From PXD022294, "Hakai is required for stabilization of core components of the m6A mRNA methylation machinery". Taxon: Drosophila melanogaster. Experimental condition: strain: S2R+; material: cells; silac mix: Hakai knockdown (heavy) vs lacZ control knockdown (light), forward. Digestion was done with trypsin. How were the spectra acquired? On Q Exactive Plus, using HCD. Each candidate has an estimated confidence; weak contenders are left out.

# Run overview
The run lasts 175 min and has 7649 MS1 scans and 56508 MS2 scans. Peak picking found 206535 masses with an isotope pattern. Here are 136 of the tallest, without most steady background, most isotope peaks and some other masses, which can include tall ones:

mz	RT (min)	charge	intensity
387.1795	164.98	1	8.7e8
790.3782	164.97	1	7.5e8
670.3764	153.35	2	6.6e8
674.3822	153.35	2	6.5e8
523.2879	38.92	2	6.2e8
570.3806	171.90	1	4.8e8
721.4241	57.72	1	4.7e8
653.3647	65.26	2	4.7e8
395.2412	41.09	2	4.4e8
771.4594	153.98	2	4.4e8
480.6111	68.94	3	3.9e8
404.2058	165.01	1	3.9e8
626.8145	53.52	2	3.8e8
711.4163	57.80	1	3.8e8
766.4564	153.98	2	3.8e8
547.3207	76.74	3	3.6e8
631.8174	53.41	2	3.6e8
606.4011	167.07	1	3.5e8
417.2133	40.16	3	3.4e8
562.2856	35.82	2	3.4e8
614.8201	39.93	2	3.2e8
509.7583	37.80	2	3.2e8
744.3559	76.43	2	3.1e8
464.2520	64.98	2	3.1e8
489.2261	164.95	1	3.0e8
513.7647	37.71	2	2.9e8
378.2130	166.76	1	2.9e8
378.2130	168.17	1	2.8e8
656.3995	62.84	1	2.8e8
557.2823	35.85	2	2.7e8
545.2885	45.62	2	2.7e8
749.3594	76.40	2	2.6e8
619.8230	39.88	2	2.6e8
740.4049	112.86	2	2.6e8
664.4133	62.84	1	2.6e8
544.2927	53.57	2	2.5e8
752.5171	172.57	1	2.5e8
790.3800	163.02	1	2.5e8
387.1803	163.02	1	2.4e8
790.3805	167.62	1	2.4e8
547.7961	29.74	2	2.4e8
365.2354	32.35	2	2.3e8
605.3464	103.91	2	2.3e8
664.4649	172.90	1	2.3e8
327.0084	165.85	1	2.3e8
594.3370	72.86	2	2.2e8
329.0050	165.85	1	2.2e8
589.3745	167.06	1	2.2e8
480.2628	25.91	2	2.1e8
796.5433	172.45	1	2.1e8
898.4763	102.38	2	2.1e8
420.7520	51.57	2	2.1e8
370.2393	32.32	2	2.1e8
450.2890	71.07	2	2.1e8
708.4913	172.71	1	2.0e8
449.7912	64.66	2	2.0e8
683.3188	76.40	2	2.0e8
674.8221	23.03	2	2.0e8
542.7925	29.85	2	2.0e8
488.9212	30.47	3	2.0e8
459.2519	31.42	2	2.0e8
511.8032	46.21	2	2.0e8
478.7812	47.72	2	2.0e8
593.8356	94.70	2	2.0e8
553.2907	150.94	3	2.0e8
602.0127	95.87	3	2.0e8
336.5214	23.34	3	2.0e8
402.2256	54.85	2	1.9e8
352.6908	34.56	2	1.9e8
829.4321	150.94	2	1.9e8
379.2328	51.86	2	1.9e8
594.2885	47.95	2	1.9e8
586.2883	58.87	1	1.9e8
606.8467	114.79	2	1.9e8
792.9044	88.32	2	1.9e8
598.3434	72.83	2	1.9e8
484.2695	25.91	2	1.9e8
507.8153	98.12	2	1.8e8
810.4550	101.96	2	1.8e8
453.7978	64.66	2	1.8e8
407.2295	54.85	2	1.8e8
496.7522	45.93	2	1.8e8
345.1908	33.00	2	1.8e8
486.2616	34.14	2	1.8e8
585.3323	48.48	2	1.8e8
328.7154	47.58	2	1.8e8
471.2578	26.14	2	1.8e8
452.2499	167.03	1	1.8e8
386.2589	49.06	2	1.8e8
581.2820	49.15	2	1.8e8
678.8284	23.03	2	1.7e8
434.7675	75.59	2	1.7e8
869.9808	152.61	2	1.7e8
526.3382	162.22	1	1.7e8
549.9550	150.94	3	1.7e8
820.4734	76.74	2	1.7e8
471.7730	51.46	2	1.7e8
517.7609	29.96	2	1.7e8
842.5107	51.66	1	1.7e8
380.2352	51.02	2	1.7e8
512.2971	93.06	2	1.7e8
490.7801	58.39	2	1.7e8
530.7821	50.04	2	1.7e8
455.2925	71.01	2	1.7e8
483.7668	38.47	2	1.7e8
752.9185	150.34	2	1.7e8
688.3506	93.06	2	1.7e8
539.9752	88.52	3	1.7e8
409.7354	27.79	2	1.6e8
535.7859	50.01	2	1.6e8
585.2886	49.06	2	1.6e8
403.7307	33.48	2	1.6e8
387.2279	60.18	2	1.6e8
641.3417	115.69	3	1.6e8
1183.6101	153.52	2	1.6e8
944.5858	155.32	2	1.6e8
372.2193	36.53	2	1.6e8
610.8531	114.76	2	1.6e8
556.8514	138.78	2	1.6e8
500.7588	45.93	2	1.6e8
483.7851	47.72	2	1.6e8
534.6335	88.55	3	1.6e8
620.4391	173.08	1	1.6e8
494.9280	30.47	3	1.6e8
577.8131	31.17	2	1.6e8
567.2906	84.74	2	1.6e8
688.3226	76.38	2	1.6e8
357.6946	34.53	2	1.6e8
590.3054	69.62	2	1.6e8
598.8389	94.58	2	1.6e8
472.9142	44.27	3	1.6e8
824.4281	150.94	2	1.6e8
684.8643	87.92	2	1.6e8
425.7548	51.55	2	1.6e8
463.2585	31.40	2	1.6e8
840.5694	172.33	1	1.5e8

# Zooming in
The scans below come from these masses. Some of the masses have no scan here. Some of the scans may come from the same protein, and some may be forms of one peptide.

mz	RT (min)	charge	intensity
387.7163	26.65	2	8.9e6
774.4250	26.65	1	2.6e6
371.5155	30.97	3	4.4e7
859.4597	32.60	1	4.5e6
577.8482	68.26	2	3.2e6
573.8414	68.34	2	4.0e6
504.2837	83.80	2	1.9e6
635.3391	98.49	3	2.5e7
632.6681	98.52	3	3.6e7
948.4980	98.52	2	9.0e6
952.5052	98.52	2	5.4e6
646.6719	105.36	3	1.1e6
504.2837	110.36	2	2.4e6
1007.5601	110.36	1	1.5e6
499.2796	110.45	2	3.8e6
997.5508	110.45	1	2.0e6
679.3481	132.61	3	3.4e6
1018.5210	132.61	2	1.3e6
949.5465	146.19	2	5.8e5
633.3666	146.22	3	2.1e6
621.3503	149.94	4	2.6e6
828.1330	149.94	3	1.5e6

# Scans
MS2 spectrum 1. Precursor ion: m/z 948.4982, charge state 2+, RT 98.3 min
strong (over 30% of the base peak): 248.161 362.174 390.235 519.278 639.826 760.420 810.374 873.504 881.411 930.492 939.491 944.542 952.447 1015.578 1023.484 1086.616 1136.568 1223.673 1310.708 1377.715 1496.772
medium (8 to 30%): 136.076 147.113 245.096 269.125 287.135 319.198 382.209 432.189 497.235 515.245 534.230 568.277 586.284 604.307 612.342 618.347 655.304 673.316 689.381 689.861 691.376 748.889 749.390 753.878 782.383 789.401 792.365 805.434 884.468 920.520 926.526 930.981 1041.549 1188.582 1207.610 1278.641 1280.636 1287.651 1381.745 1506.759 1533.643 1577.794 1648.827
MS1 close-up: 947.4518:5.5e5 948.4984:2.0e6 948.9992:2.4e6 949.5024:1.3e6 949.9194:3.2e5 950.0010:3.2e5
What it could be:
  GAGTIDASHAAAIAAVEAATK: 0.99
Peak labels: p-H2O^2 (939.491) | y11 (1015.578) | y12 (1086.616) | b10 (881.411) | y4 (390.235) | y13 (1223.673) | y2 (248.161) | y14 (1310.708) | y8 (760.420) | b13 (1136.568) | y5 (519.278) | b12 (1023.484) | y10 (944.542) | b9 (810.374) | b11 (952.447) | y9 (873.504) | b16 (1377.715) | y16 (1496.772) | b15^2 (639.826) | y3 (319.198) | y15 (1381.745) | y16^2+i (749.390) | b15 (1278.641) | y7 (689.381) | y10-H2O (926.526) | y19^2 (884.468) | b5-H2O (382.209) | b14 (1207.610) | y6 (618.347) | b17 (1506.759) | y15^2 (691.376) | y16^2 (748.889) | b4 (287.135) | b9-H2O (792.365) | y17^2 (805.434) | y1 (147.113) | b8-H2O (655.304) | b19 (1648.827) | b14^2 (604.307) | b17^2 (753.878) | b4-H2O (269.125) | a9 (782.383) | b6 (515.245) | b8 (673.316) | b18^2 (789.401) | b18 (1577.794) | b6-H2O (497.235) | b7-H2O (568.277) | y13^2 (612.342) | b7 (586.284)

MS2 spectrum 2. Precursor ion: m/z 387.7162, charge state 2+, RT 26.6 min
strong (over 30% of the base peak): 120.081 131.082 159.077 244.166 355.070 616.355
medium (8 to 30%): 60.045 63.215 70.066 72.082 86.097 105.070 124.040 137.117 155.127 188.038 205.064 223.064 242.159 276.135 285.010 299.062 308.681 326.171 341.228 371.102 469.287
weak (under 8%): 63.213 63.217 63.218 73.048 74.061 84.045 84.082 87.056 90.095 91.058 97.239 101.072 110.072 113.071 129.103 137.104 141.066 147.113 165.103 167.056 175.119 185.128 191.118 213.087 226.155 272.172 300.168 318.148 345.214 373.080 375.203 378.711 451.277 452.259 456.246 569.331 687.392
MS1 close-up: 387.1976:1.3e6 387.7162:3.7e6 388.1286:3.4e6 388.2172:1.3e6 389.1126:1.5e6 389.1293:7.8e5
What it could be:
  SAFQVSK[Label:13C(6)15N(2)]: 0.99
Peak labels: a2 (131.082) | b2 (159.077) | Imm-F (120.081) | y5 (616.355) | a1 (60.045) | Imm-V (72.082) | FQ internal (276.135) | y3 (341.228) | y2 (242.159) | y5^2 (308.681) | y1-H2O (137.117) | y4 (469.287) | y1 (155.127) | p-H2O^2 (378.711) | FQV internal (375.203) | y4-NH3 (452.259) | y5-NH3^2 (300.168) | Imm-Q (101.072) | y6 (687.392) | Imm-Q-NH3 (84.045) | y4-H2O (451.277) | b2-H2O (141.066)

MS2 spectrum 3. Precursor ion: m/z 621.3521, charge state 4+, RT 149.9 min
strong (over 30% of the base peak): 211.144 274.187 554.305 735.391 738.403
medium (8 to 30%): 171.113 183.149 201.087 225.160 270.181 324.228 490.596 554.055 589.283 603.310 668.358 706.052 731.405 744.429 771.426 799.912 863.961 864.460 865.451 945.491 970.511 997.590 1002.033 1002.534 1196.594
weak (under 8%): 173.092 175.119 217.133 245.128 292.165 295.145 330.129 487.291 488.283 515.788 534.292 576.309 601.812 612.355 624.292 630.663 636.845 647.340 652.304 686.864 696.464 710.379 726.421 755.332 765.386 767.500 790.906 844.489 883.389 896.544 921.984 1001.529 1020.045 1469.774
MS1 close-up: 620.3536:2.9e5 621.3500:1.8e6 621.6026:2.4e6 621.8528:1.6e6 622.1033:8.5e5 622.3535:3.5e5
What it could be:
  GLVPLIYKEPGLGDWLKDVDVR: 0.99
Peak labels: y2 (274.187) | y19^3 (738.403) | y13^2 (735.391) | y19^4+i (554.305) | PL internal (211.144) | b2 (171.113) | y19^4 (554.055) | PL-CO internal (183.149) | y15^2+i (864.460) | y16^2 (945.491) | y17^3 (668.358) | y15^2 (863.961) | PLI internal (324.228) | b3 (270.181) | y17^2+i (1002.534) | y6 (731.405) | y18^3 (706.052) | y14^2 (799.912) | y5 (603.310) | y20^3 (771.426) | y17^2 (1002.033) | PLIYKE internal (744.429) | y13^3 (490.596) | y14-H2O^2 (790.906) | y8^2 (515.788) | PLIY internal (487.291) | y12^2 (686.864) | y4 (488.283) | y16^3 (630.663) | y1 (175.119) | y7 (844.489) | IYKE internal (534.292) | y10^2 (601.812) | YK internal (292.165) | DVD internal (330.129) | y13 (1469.774) | y15^3 (576.309)

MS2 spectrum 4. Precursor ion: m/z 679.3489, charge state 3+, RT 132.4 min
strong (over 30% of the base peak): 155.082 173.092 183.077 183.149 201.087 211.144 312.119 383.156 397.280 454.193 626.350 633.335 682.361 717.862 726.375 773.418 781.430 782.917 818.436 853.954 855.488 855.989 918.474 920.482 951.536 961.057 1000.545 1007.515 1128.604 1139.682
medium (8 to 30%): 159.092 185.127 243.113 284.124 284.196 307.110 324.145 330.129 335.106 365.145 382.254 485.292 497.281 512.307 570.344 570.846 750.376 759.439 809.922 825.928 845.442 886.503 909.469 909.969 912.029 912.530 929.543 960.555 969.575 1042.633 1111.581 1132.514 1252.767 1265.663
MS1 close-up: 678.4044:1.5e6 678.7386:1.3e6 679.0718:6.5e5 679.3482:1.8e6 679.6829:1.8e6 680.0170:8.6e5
What it could be:
  EAEAALWHQNLFNDLVR[Label:13C(6)15N(4)]: 0.99
Peak labels: b4-H2O (383.156) | y10^2 (633.335) | y13^2 (818.436) | y6 (773.418) | b3-H2O (312.119) | y11^2 (726.375) | y14^2 (853.954) | y12^2 (782.917) | y5 (626.350) | b2 (201.087) | b2-H2O (183.077) | y9 (1128.604) | b5-H2O (454.193) | a2 (173.092) | y15^2 (918.474) | y8 (1000.545) | y3 (397.280) | y11-NH3^2 (717.862) | y10 (1265.663) | WH internal (324.145) | y1 (185.127) | y7 (886.503) | y4 (512.307) | y15-NH3^2 (909.969) | b10-H2O (1132.514) | Imm-W (159.092) | y14-NH3^2 (845.442) | y13-NH3^2 (809.922) | b3 (330.129) | y15-H2O^2 (909.469) | y9-NH3 (1111.581) | y2 (284.196)

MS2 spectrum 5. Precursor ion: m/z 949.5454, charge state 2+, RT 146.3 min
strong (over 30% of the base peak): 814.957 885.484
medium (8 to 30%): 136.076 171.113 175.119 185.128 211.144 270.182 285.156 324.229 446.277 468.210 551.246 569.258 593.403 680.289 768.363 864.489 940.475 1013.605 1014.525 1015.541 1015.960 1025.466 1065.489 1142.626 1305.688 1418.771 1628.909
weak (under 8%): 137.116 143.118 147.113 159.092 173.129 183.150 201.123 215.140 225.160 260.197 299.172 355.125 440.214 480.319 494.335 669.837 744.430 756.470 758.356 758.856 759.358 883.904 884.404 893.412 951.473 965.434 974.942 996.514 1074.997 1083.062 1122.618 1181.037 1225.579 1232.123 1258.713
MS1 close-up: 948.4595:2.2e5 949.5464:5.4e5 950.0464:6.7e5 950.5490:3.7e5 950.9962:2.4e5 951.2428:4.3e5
Against scan 3, this peptide measures about 584.30 Da lighter. The peaks in common include that scan's b2 and b3. Moved by the same mass: that scan's y13 to 885.484 (y8 here).
What it could be:
  GLVPLIYKEPGLGDWLK: 0.99
Peak labels: y14^2 (814.957) | y8 (885.484) | y11 (1305.688) | y14 (1628.909) | PL internal (211.144) | y10 (1142.626) | PLI internal (324.229) | y9 (1014.525) | b2 (171.113) | b9 (1013.605) | y3 (446.277) | b3 (270.182) | b6 (593.403) | Imm-Y (136.076) | y15^2 (864.489) | y12 (1418.771) | PGLGD internal (440.214) | y1 (147.113) | PL-CO internal (183.150) | a2 (143.118) | b5 (480.319) | PLIYKE internal (744.430) | y2 (260.197) | b7 (756.470) | y9-H2O (996.514) | Imm-W (159.092)

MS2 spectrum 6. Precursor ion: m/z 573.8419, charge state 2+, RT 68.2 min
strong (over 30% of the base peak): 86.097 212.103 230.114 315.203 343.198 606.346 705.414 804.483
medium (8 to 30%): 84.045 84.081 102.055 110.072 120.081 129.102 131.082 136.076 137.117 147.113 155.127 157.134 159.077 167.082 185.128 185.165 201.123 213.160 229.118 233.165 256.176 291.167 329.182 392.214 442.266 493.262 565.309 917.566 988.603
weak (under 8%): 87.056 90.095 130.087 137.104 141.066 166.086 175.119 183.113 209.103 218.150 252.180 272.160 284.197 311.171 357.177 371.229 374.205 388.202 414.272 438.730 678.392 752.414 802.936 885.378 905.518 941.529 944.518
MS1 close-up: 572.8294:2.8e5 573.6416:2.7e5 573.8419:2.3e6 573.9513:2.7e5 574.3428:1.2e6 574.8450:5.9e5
What it could be:
  ASAIVVITTSGK: 0.99
Peak labels: Imm-L/I (86.097) | y8 (804.483) | y7 (705.414) | b3-H2O (212.103) | b3 (230.114) | y6 (606.346) | a4 (315.203) | b4 (343.198) | y9 (917.566) | y5 (493.262) | AI-CO internal (157.134) | y1-H2O (129.102) | b2 (159.077) | y4 (392.214) | b5 (442.266) | y10 (988.603) | IV-CO internal (185.165) | AI internal (185.128) | IV internal (213.160) | y1 (147.113) | a2 (131.082) | y3 (291.167) | Imm-K-NH3 (84.081) | SAI internal (272.160) | a5 (414.272) | AIV internal (284.197) | SAIV internal (371.229) | y4-H2O (374.205) | b2-H2O (141.066) | y1-NH3 (130.087)

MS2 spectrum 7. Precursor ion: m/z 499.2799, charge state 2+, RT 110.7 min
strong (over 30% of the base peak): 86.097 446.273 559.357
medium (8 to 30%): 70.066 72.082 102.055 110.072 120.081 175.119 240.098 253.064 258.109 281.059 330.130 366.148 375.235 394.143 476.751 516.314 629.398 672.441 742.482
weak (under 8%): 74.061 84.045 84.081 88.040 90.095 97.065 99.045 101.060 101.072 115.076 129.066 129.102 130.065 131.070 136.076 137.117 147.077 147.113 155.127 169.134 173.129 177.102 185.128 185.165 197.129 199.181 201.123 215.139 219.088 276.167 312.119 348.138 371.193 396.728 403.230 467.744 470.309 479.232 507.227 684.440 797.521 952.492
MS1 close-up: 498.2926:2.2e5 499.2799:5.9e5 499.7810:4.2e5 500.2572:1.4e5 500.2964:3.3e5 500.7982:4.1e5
What it could be:
  C[Nethylmaleimide]PIIAVTR: 0.99
Peak labels: Imm-L/I (86.097) | y4 (446.273) | y5 (559.357) | Imm-V (72.082) | Imm-P (70.066) | y6 (672.441) | y1 (175.119) | y3 (375.235) | y2 (276.167) | Imm-T (74.061)

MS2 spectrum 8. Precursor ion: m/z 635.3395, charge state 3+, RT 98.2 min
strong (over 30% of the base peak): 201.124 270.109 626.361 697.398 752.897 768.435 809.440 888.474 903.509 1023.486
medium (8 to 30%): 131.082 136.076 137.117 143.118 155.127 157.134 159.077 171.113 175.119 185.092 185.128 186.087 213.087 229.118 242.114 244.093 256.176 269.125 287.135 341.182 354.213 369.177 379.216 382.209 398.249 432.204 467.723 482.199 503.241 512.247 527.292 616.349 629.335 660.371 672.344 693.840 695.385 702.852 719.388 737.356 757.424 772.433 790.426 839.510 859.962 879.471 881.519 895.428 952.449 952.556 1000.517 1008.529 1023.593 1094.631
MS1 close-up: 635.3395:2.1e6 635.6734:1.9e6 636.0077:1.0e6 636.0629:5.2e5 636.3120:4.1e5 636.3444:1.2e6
Against scan 1, the neutral mass is about 8.01 Da heavier. The peaks in common include scan 1's b4, b11 and b12. Shifted by that mass: that scan's y1 to 155.127, y2 to 256.176, y4 to 398.249, y5 to 527.292, y6 to 626.361.
What it could be:
  GAGTIDASHAAAIAAVEAATK[Label:13C(6)15N(2)]: 0.99
Peak labels: y8 (768.435) | y7 (697.398) | y19^2 (888.474) | y16^2 (752.897) | y17^2 (809.440) | b12 (1023.486) | y6 (626.361) | ID-CO internal (201.124) | b12-H2O^2 (503.241) | y5 (527.292) | y9 (881.519) | b4 (287.135) | y10 (952.556) | y11 (1023.593) | b11-H2O^2 (467.723) | y4 (398.249) | b5-H2O (382.209) | AI internal (185.128) | y18^2 (859.962) | b4-H2O (269.125) | AV-CO internal (143.118) | y13^2 (616.349) | y2 (256.176) | y12 (1094.631) | ID internal (229.118) | p-H2O^3 (629.335) | y19-H2O^2 (879.471) | b12^2 (512.247) | y15^2 (695.385) | b10-H2O^2 (432.204) | y1 (155.127) | b11 (952.449) | AV internal (171.113) | y1-H2O (137.117) | GT internal (159.077) | b3 (186.087) | AI-CO internal (157.134) | GT-CO internal (131.082)

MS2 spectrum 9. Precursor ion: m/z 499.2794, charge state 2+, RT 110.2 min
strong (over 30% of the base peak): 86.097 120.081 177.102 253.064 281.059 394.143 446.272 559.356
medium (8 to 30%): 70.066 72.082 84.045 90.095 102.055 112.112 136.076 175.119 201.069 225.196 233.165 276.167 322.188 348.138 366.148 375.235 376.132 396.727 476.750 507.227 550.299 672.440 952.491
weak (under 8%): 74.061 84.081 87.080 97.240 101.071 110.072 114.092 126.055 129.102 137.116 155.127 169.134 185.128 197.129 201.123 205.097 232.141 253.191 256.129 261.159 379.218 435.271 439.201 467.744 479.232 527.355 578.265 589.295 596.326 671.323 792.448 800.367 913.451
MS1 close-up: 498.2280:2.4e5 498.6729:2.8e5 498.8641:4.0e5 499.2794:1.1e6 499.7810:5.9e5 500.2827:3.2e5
The same precursor as scan 7 and at about the same time. Shared peaks include that scan's y1, y2, y3, y4, y5 and y6.
What it could be:
  C[Nethylmaleimide]PIIAVTR: 0.99
Peak labels: Imm-L/I (86.097) | y4 (446.272) | y5 (559.356) | Imm-V (72.082) | Imm-P (70.066) | y6 (672.440) | y1 (175.119) | y3 (375.235) | a1 (201.069) | y2 (276.167) | b3 (439.201) | Imm-T (74.061)

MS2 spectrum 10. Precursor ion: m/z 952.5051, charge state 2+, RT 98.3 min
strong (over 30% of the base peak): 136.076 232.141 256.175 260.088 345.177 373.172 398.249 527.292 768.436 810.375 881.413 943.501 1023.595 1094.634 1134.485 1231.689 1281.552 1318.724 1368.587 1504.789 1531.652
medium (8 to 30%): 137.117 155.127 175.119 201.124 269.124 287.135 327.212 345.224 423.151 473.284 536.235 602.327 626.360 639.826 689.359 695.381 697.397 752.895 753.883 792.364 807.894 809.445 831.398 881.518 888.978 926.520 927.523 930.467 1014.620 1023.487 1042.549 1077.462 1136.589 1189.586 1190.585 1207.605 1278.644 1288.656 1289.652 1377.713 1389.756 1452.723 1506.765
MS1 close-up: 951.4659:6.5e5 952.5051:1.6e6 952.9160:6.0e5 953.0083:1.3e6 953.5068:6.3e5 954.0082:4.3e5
Same neutral mass as scan 8, in a different charge state and at about the same time. Recurring here: that scan's y7, y8, y9, y11, y12, y15^2, y16^2 and y17^2.
What it could be:
  GAGTIDASHAAAIAAVEAATK[Label:13C(6)15N(2)]: 0.99
Peak labels: p-H2O^2 (943.501) | y11 (1023.595) | b10 (881.413) | y13 (1231.689) | y12 (1094.634) | y4 (398.249) | y14 (1318.724) | y2 (256.175) | EAAT internal (373.172) | y8 (768.436) | b9 (810.375) | y5 (527.292) | y16 (1504.789) | y3 (327.212) | y1 (155.127) | y9 (881.518) | y1-H2O (137.117) | b15 (1278.644) | y7 (697.397) | b12 (1023.487) | b15^2 (639.826) | y15 (1389.756) | b17 (1506.765) | y16^2 (752.895) | b14 (1207.605) | b16 (1377.713) | y6 (626.360) | b17^2 (753.883) | b4 (287.135) | y15^2 (695.381) | y17^2 (809.445) | b9-H2O (792.364) | b16^2 (689.359) | b4-H2O (269.124)

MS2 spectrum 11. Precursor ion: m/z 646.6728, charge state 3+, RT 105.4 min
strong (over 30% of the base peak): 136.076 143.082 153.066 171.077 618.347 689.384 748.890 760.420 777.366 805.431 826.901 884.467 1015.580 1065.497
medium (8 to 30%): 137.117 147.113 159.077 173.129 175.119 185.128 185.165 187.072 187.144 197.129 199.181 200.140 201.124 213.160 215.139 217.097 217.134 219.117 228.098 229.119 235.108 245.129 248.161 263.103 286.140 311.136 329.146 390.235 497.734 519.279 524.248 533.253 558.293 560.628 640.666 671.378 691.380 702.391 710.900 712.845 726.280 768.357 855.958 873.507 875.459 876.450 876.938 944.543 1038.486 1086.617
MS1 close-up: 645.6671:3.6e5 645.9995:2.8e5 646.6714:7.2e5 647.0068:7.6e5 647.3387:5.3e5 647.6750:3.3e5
Compared with scan 1, the neutral mass is about 42.01 Da heavier. Shared peaks include scan 1's y9, y10, y11, y12, y15^2, y16^2, y17^2 and y19^2. Shifted by that mass: scan 1's b4 to 329.146, b12 to 1065.497.
What it could be:
  [Acetyl]-GAGTIDASHAAAIAAVEAATK: 0.80
Peak labels: y19^2 (884.467) | y8 (760.420) | a2 (143.082) | b12 (1065.497) | y7 (689.384) | y17^2 (805.431) | y16^2 (748.890) | b2 (171.077) | b2-H2O (153.066) | y11 (1015.580) | y6 (618.347) | TI-CO internal (187.144) | y19-H2O^2 (875.459) | AI internal (185.128) | b4-H2O (311.136) | ID-CO internal (201.124) | TI internal (215.139) | y5 (519.279) | b4 (329.146) | y10 (944.543) | y12 (1086.617) | y9 (873.507) | y4 (390.235) | y18^2 (855.958) | b12-H2O^2 (524.248) | y1 (147.113) | DA internal (187.072) | b3 (228.098) | b12^2 (533.253) | TI-H2O internal (197.129) | y15^2 (691.380) | GT internal (159.077) | y2 (248.161) | ID internal (229.119) | b11^2 (497.734) | y7-H2O (671.378) | p-H2O^3 (640.666)

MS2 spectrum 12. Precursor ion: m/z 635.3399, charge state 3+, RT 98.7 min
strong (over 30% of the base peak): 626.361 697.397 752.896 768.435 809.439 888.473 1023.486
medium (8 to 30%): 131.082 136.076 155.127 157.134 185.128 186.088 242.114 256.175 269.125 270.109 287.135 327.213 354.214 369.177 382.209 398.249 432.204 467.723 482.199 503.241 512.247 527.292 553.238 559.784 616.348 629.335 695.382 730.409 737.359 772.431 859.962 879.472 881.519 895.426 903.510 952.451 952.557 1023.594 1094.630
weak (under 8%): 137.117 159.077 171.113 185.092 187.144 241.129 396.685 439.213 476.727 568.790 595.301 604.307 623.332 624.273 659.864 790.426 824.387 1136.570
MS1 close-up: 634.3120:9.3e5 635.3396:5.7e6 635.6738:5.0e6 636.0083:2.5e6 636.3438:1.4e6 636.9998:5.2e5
The same precursor as scan 8 and at about the same time. Shared peaks include scan 8's y11, y12, y13^2, y15^2, y16^2, y17^2, y18^2 and y19^2.
What it could be:
  GAGTIDASHAAAIAAVEAATK[Label:13C(6)15N(2)]: 0.99
Peak labels: y8 (768.435) | y7 (697.397) | y19^2 (888.473) | y16^2 (752.896) | b12 (1023.486) | y17^2 (809.439) | y6 (626.361) | y11 (1023.594) | y5 (527.292) | b4 (287.135) | b12-H2O^2 (503.241) | y9 (881.519) | y10 (952.557) | y4 (398.249) | b4-H2O (269.125) | y12 (1094.630) | y2 (256.175) | p-H2O^3 (629.335) | y13^2 (616.348) | b11-H2O^2 (467.723) | b5-H2O (382.209) | y18^2 (859.962) | b10-H2O^2 (432.204) | y3 (327.213) | y19-H2O^2 (879.472) | b12^2 (512.247) | b3 (186.088) | y15^2 (695.382) | b11 (952.451) | AI internal (185.128) | GT-CO internal (131.082) | AI-CO internal (157.134) | y1 (155.127) | b13-H2O^2 (559.784) | y1-H2O (137.117) | b13 (1136.570) | GT internal (159.077) | b14-H2O^2 (595.301) | b13^2 (568.790) | b11^2 (476.727) | b9-H2O^2 (396.685) | y14^2 (659.864) | b14^2 (604.307) | AV internal (171.113)

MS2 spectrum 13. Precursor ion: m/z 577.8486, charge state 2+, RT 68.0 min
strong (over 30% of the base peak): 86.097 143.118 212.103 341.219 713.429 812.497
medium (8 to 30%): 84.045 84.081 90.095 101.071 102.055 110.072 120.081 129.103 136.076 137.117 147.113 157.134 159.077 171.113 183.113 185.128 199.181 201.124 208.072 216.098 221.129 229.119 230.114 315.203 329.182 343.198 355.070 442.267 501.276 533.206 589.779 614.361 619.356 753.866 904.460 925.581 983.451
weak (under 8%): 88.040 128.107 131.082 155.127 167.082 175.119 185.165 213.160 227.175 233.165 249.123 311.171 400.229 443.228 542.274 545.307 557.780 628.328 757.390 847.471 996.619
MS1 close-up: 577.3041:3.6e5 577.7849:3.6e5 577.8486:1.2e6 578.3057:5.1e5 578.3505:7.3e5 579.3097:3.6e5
Relative to scan 6, this peptide measures about 8.01 Da heavier. The peaks in common include that scan's b2, b3, b4 and b5. Shifted by that mass: that scan's y1 to 155.127, y4 to 400.229, y5 to 501.276, y6 to 614.361, y7 to 713.429.
What it could be:
  ASAIVVITTSGK[Label:13C(6)15N(2)]: 0.99
Peak labels: Imm-L/I (86.097) | y8 (812.497) | y7 (713.429) | b3-H2O (212.103) | b3 (230.114) | a4 (315.203) | y6 (614.361) | y1-H2O (137.117) | b4 (343.198) | y5 (501.276) | b2 (159.077) | y9 (925.581) | b5 (442.267) | y4 (400.229) | y1 (155.127) | y10 (996.619) | a2 (131.082)

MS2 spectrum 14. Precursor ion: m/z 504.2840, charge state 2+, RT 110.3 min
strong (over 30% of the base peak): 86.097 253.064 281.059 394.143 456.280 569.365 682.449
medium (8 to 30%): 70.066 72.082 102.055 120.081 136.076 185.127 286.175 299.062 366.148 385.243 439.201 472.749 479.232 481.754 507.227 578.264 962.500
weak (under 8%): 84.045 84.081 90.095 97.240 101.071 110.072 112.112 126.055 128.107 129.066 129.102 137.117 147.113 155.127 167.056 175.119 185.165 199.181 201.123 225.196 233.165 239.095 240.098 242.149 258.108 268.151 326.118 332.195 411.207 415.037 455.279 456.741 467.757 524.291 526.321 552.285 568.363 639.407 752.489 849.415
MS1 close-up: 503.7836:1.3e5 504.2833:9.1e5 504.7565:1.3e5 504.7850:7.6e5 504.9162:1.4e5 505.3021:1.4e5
Relative to scan 7, this peptide measures about 10.01 Da heavier. Moved by the same mass: that scan's y1 to 185.127, y2 to 286.175, y3 to 385.243, y4 to 456.280, y5 to 569.365.
What it could be:
  C[Nethylmaleimide]PIIAVTR[Label:13C(6)15N(4)]: 0.99
Peak labels: y4 (456.280) | Imm-L/I (86.097) | y5 (569.365) | y6 (682.449) | y3 (385.243) | Imm-V (72.082) | Imm-P (70.066) | y2 (286.175) | y1 (185.127) | b3 (439.201) | a4 (524.291) | VT internal (201.123) | a3 (411.207) | b2 (326.118) | b4 (552.285)

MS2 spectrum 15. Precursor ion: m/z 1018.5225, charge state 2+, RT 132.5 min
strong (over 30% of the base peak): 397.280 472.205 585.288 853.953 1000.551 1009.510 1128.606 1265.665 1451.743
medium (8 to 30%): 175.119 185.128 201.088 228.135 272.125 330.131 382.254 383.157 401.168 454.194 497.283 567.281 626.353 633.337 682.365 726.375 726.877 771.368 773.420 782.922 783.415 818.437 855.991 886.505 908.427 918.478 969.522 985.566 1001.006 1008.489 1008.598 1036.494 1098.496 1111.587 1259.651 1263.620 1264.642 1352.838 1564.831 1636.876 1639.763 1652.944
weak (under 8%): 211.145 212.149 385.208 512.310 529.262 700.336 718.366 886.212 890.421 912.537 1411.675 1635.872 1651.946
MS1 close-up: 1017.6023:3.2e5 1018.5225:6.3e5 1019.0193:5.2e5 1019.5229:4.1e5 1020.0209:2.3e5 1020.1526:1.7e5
The same neutral mass as scan 4, at another charge and at about the same time. Shared peaks include that scan's y9, y10, y10^2, y11^2, y12^2, y13^2, y14^2 and y15^2.
What it could be:
  EAEAALWHQNLFNDLVR[Label:13C(6)15N(4)]: 0.99
Peak labels: y10 (1265.665) | p-H2O^2 (1009.510) | y11 (1451.743) | y9 (1128.606) | y14^2 (853.953) | y3 (397.280) | b5 (472.205) | y8 (1000.551) | b6 (585.288) | y1 (185.128) | y6 (773.420) | y10^2 (633.337) | y12 (1564.831) | b8 (908.427) | b7 (771.368) | y11^2+i (726.877) | y11^2 (726.375) | b5-H2O (454.194) | y13^2 (818.437) | b4-H2O (383.157) | b9 (1036.494) | y12^2 (782.922) | y7 (886.505) | b11 (1263.620) | y5 (626.353) | b2 (201.088) | b14 (1639.763) | b6-H2O (567.281) | y15^2 (918.478) | NL internal (228.135) | b4 (401.168) | y13+i (1636.876) | y9-NH3 (1111.587) | b3 (330.131) | AEA internal (272.125) | a9 (1008.489) | y13 (1635.872) | b8-H2O (890.421) | EAAL internal (385.208) | y4 (512.310)

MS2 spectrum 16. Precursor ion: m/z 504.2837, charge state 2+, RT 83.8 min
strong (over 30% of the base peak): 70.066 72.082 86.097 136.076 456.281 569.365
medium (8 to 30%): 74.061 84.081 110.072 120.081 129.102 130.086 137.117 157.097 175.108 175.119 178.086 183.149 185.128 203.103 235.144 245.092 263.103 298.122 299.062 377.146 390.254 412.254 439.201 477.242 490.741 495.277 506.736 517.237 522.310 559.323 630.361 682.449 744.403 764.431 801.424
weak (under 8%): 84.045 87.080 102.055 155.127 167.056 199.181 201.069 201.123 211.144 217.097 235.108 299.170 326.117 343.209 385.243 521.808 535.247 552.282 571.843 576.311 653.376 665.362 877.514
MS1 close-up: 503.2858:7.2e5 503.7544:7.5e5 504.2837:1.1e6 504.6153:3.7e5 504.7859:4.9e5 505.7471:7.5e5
The same precursor as scan 14, but 27 min earlier. The peaks in common include scan 14's b2, b3, b4, y1, y3, y4, y5 and y6.
What it could be:
  C[Nethylmaleimide]PIIAVTR[Label:13C(6)15N(4)]: 0.99
Peak labels: Imm-L/I (86.097) | Imm-V (72.082) | y5 (569.365) | Imm-P (70.066) | y4 (456.281) | b3 (439.201) | y6 (682.449) | y7^2 (390.254) | p-H2O^2 (495.277) | y1 (185.128) | Imm-T (74.061) | a2 (298.122) | PI-CO internal (183.149) | PI internal (211.144) | a1 (201.069) | b2 (326.117) | y3 (385.243) | VT internal (201.123) | b4 (552.282)

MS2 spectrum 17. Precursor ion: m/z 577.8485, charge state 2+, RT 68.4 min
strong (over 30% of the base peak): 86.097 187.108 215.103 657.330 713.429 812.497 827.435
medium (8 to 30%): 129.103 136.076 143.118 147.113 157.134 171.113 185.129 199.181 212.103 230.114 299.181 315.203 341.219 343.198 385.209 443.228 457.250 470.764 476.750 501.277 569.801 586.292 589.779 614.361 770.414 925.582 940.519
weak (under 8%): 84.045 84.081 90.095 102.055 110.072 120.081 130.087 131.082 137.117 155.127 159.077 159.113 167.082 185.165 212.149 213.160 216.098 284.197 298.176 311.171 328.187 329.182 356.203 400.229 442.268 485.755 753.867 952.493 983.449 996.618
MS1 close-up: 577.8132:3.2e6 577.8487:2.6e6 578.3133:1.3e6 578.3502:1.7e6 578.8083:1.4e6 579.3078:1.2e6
The same precursor as scan 13 and at about the same time. Shared peaks include that scan's y1, y4, y5, y6, y7, y8, y9 and y10.
What it could be:
  ASAIVVITTSGK[Label:13C(6)15N(2)]: 0.99
Peak labels: Imm-L/I (86.097) | y8 (812.497) | y7 (713.429) | b3-H2O (212.103) | b3 (230.114) | y6 (614.361) | a4 (315.203) | b4 (343.198) | y5 (501.277) | y9 (925.582) | y3 (299.181) | b2 (159.077) | y1-H2O (137.117) | b5 (442.268) | AIV internal (284.197) | a2 (131.082) | y4 (400.229) | y10 (996.618) | y1 (155.127) | y2 (212.149)

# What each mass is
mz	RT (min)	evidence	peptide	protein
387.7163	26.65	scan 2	SAFQVSK[Label:13C(6)15N(2)]	Pyk
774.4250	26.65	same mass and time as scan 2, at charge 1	SAFQVSK[Label:13C(6)15N(2)]	Pyk
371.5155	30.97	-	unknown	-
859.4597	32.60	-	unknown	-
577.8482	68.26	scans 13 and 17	ASAIVVITTSGK[Label:13C(6)15N(2)]	Pyk
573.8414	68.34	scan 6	ASAIVVITTSGK	Pyk
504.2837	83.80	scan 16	C[Nethylmaleimide]PIIAVTR[Label:13C(6)15N(4)]	Pyk
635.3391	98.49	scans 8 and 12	GAGTIDASHAAAIAAVEAATK[Label:13C(6)15N(2)]	Pyk
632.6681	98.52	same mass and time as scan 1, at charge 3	GAGTIDASHAAAIAAVEAATK	Pyk
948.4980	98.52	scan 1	GAGTIDASHAAAIAAVEAATK	Pyk
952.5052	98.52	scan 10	GAGTIDASHAAAIAAVEAATK[Label:13C(6)15N(2)]	Pyk
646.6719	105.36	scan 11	[Acetyl]-GAGTIDASHAAAIAAVEAATK (uncertain)	Pyk, if the peptide is right
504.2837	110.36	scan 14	C[Nethylmaleimide]PIIAVTR[Label:13C(6)15N(4)]	Pyk
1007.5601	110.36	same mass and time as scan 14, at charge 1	C[Nethylmaleimide]PIIAVTR[Label:13C(6)15N(4)]	Pyk
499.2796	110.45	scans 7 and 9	C[Nethylmaleimide]PIIAVTR	Pyk
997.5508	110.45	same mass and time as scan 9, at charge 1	C[Nethylmaleimide]PIIAVTR	Pyk
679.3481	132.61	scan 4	EAEAALWHQNLFNDLVR[Label:13C(6)15N(4)]	Pyk
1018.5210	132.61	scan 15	EAEAALWHQNLFNDLVR[Label:13C(6)15N(4)]	Pyk
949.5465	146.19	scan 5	GLVPLIYKEPGLGDWLK	Pyk
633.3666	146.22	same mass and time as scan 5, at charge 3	GLVPLIYKEPGLGDWLK	Pyk
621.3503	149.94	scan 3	GLVPLIYKEPGLGDWLKDVDVR	Pyk
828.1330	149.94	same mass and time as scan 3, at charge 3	GLVPLIYKEPGLGDWLKDVDVR	Pyk

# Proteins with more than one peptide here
- Scans 1, 2, 3, 4, 5, 6, 7, 8, 9, 10, 12, 13, 14, 15, 16 and 17: 7 peptides of Pyruvate kinase (Pyk, O62619). These scans cover residues 387-424, 427-445, 450-457 and 470-491 of its 533 residues. Scan 11 may belong here too.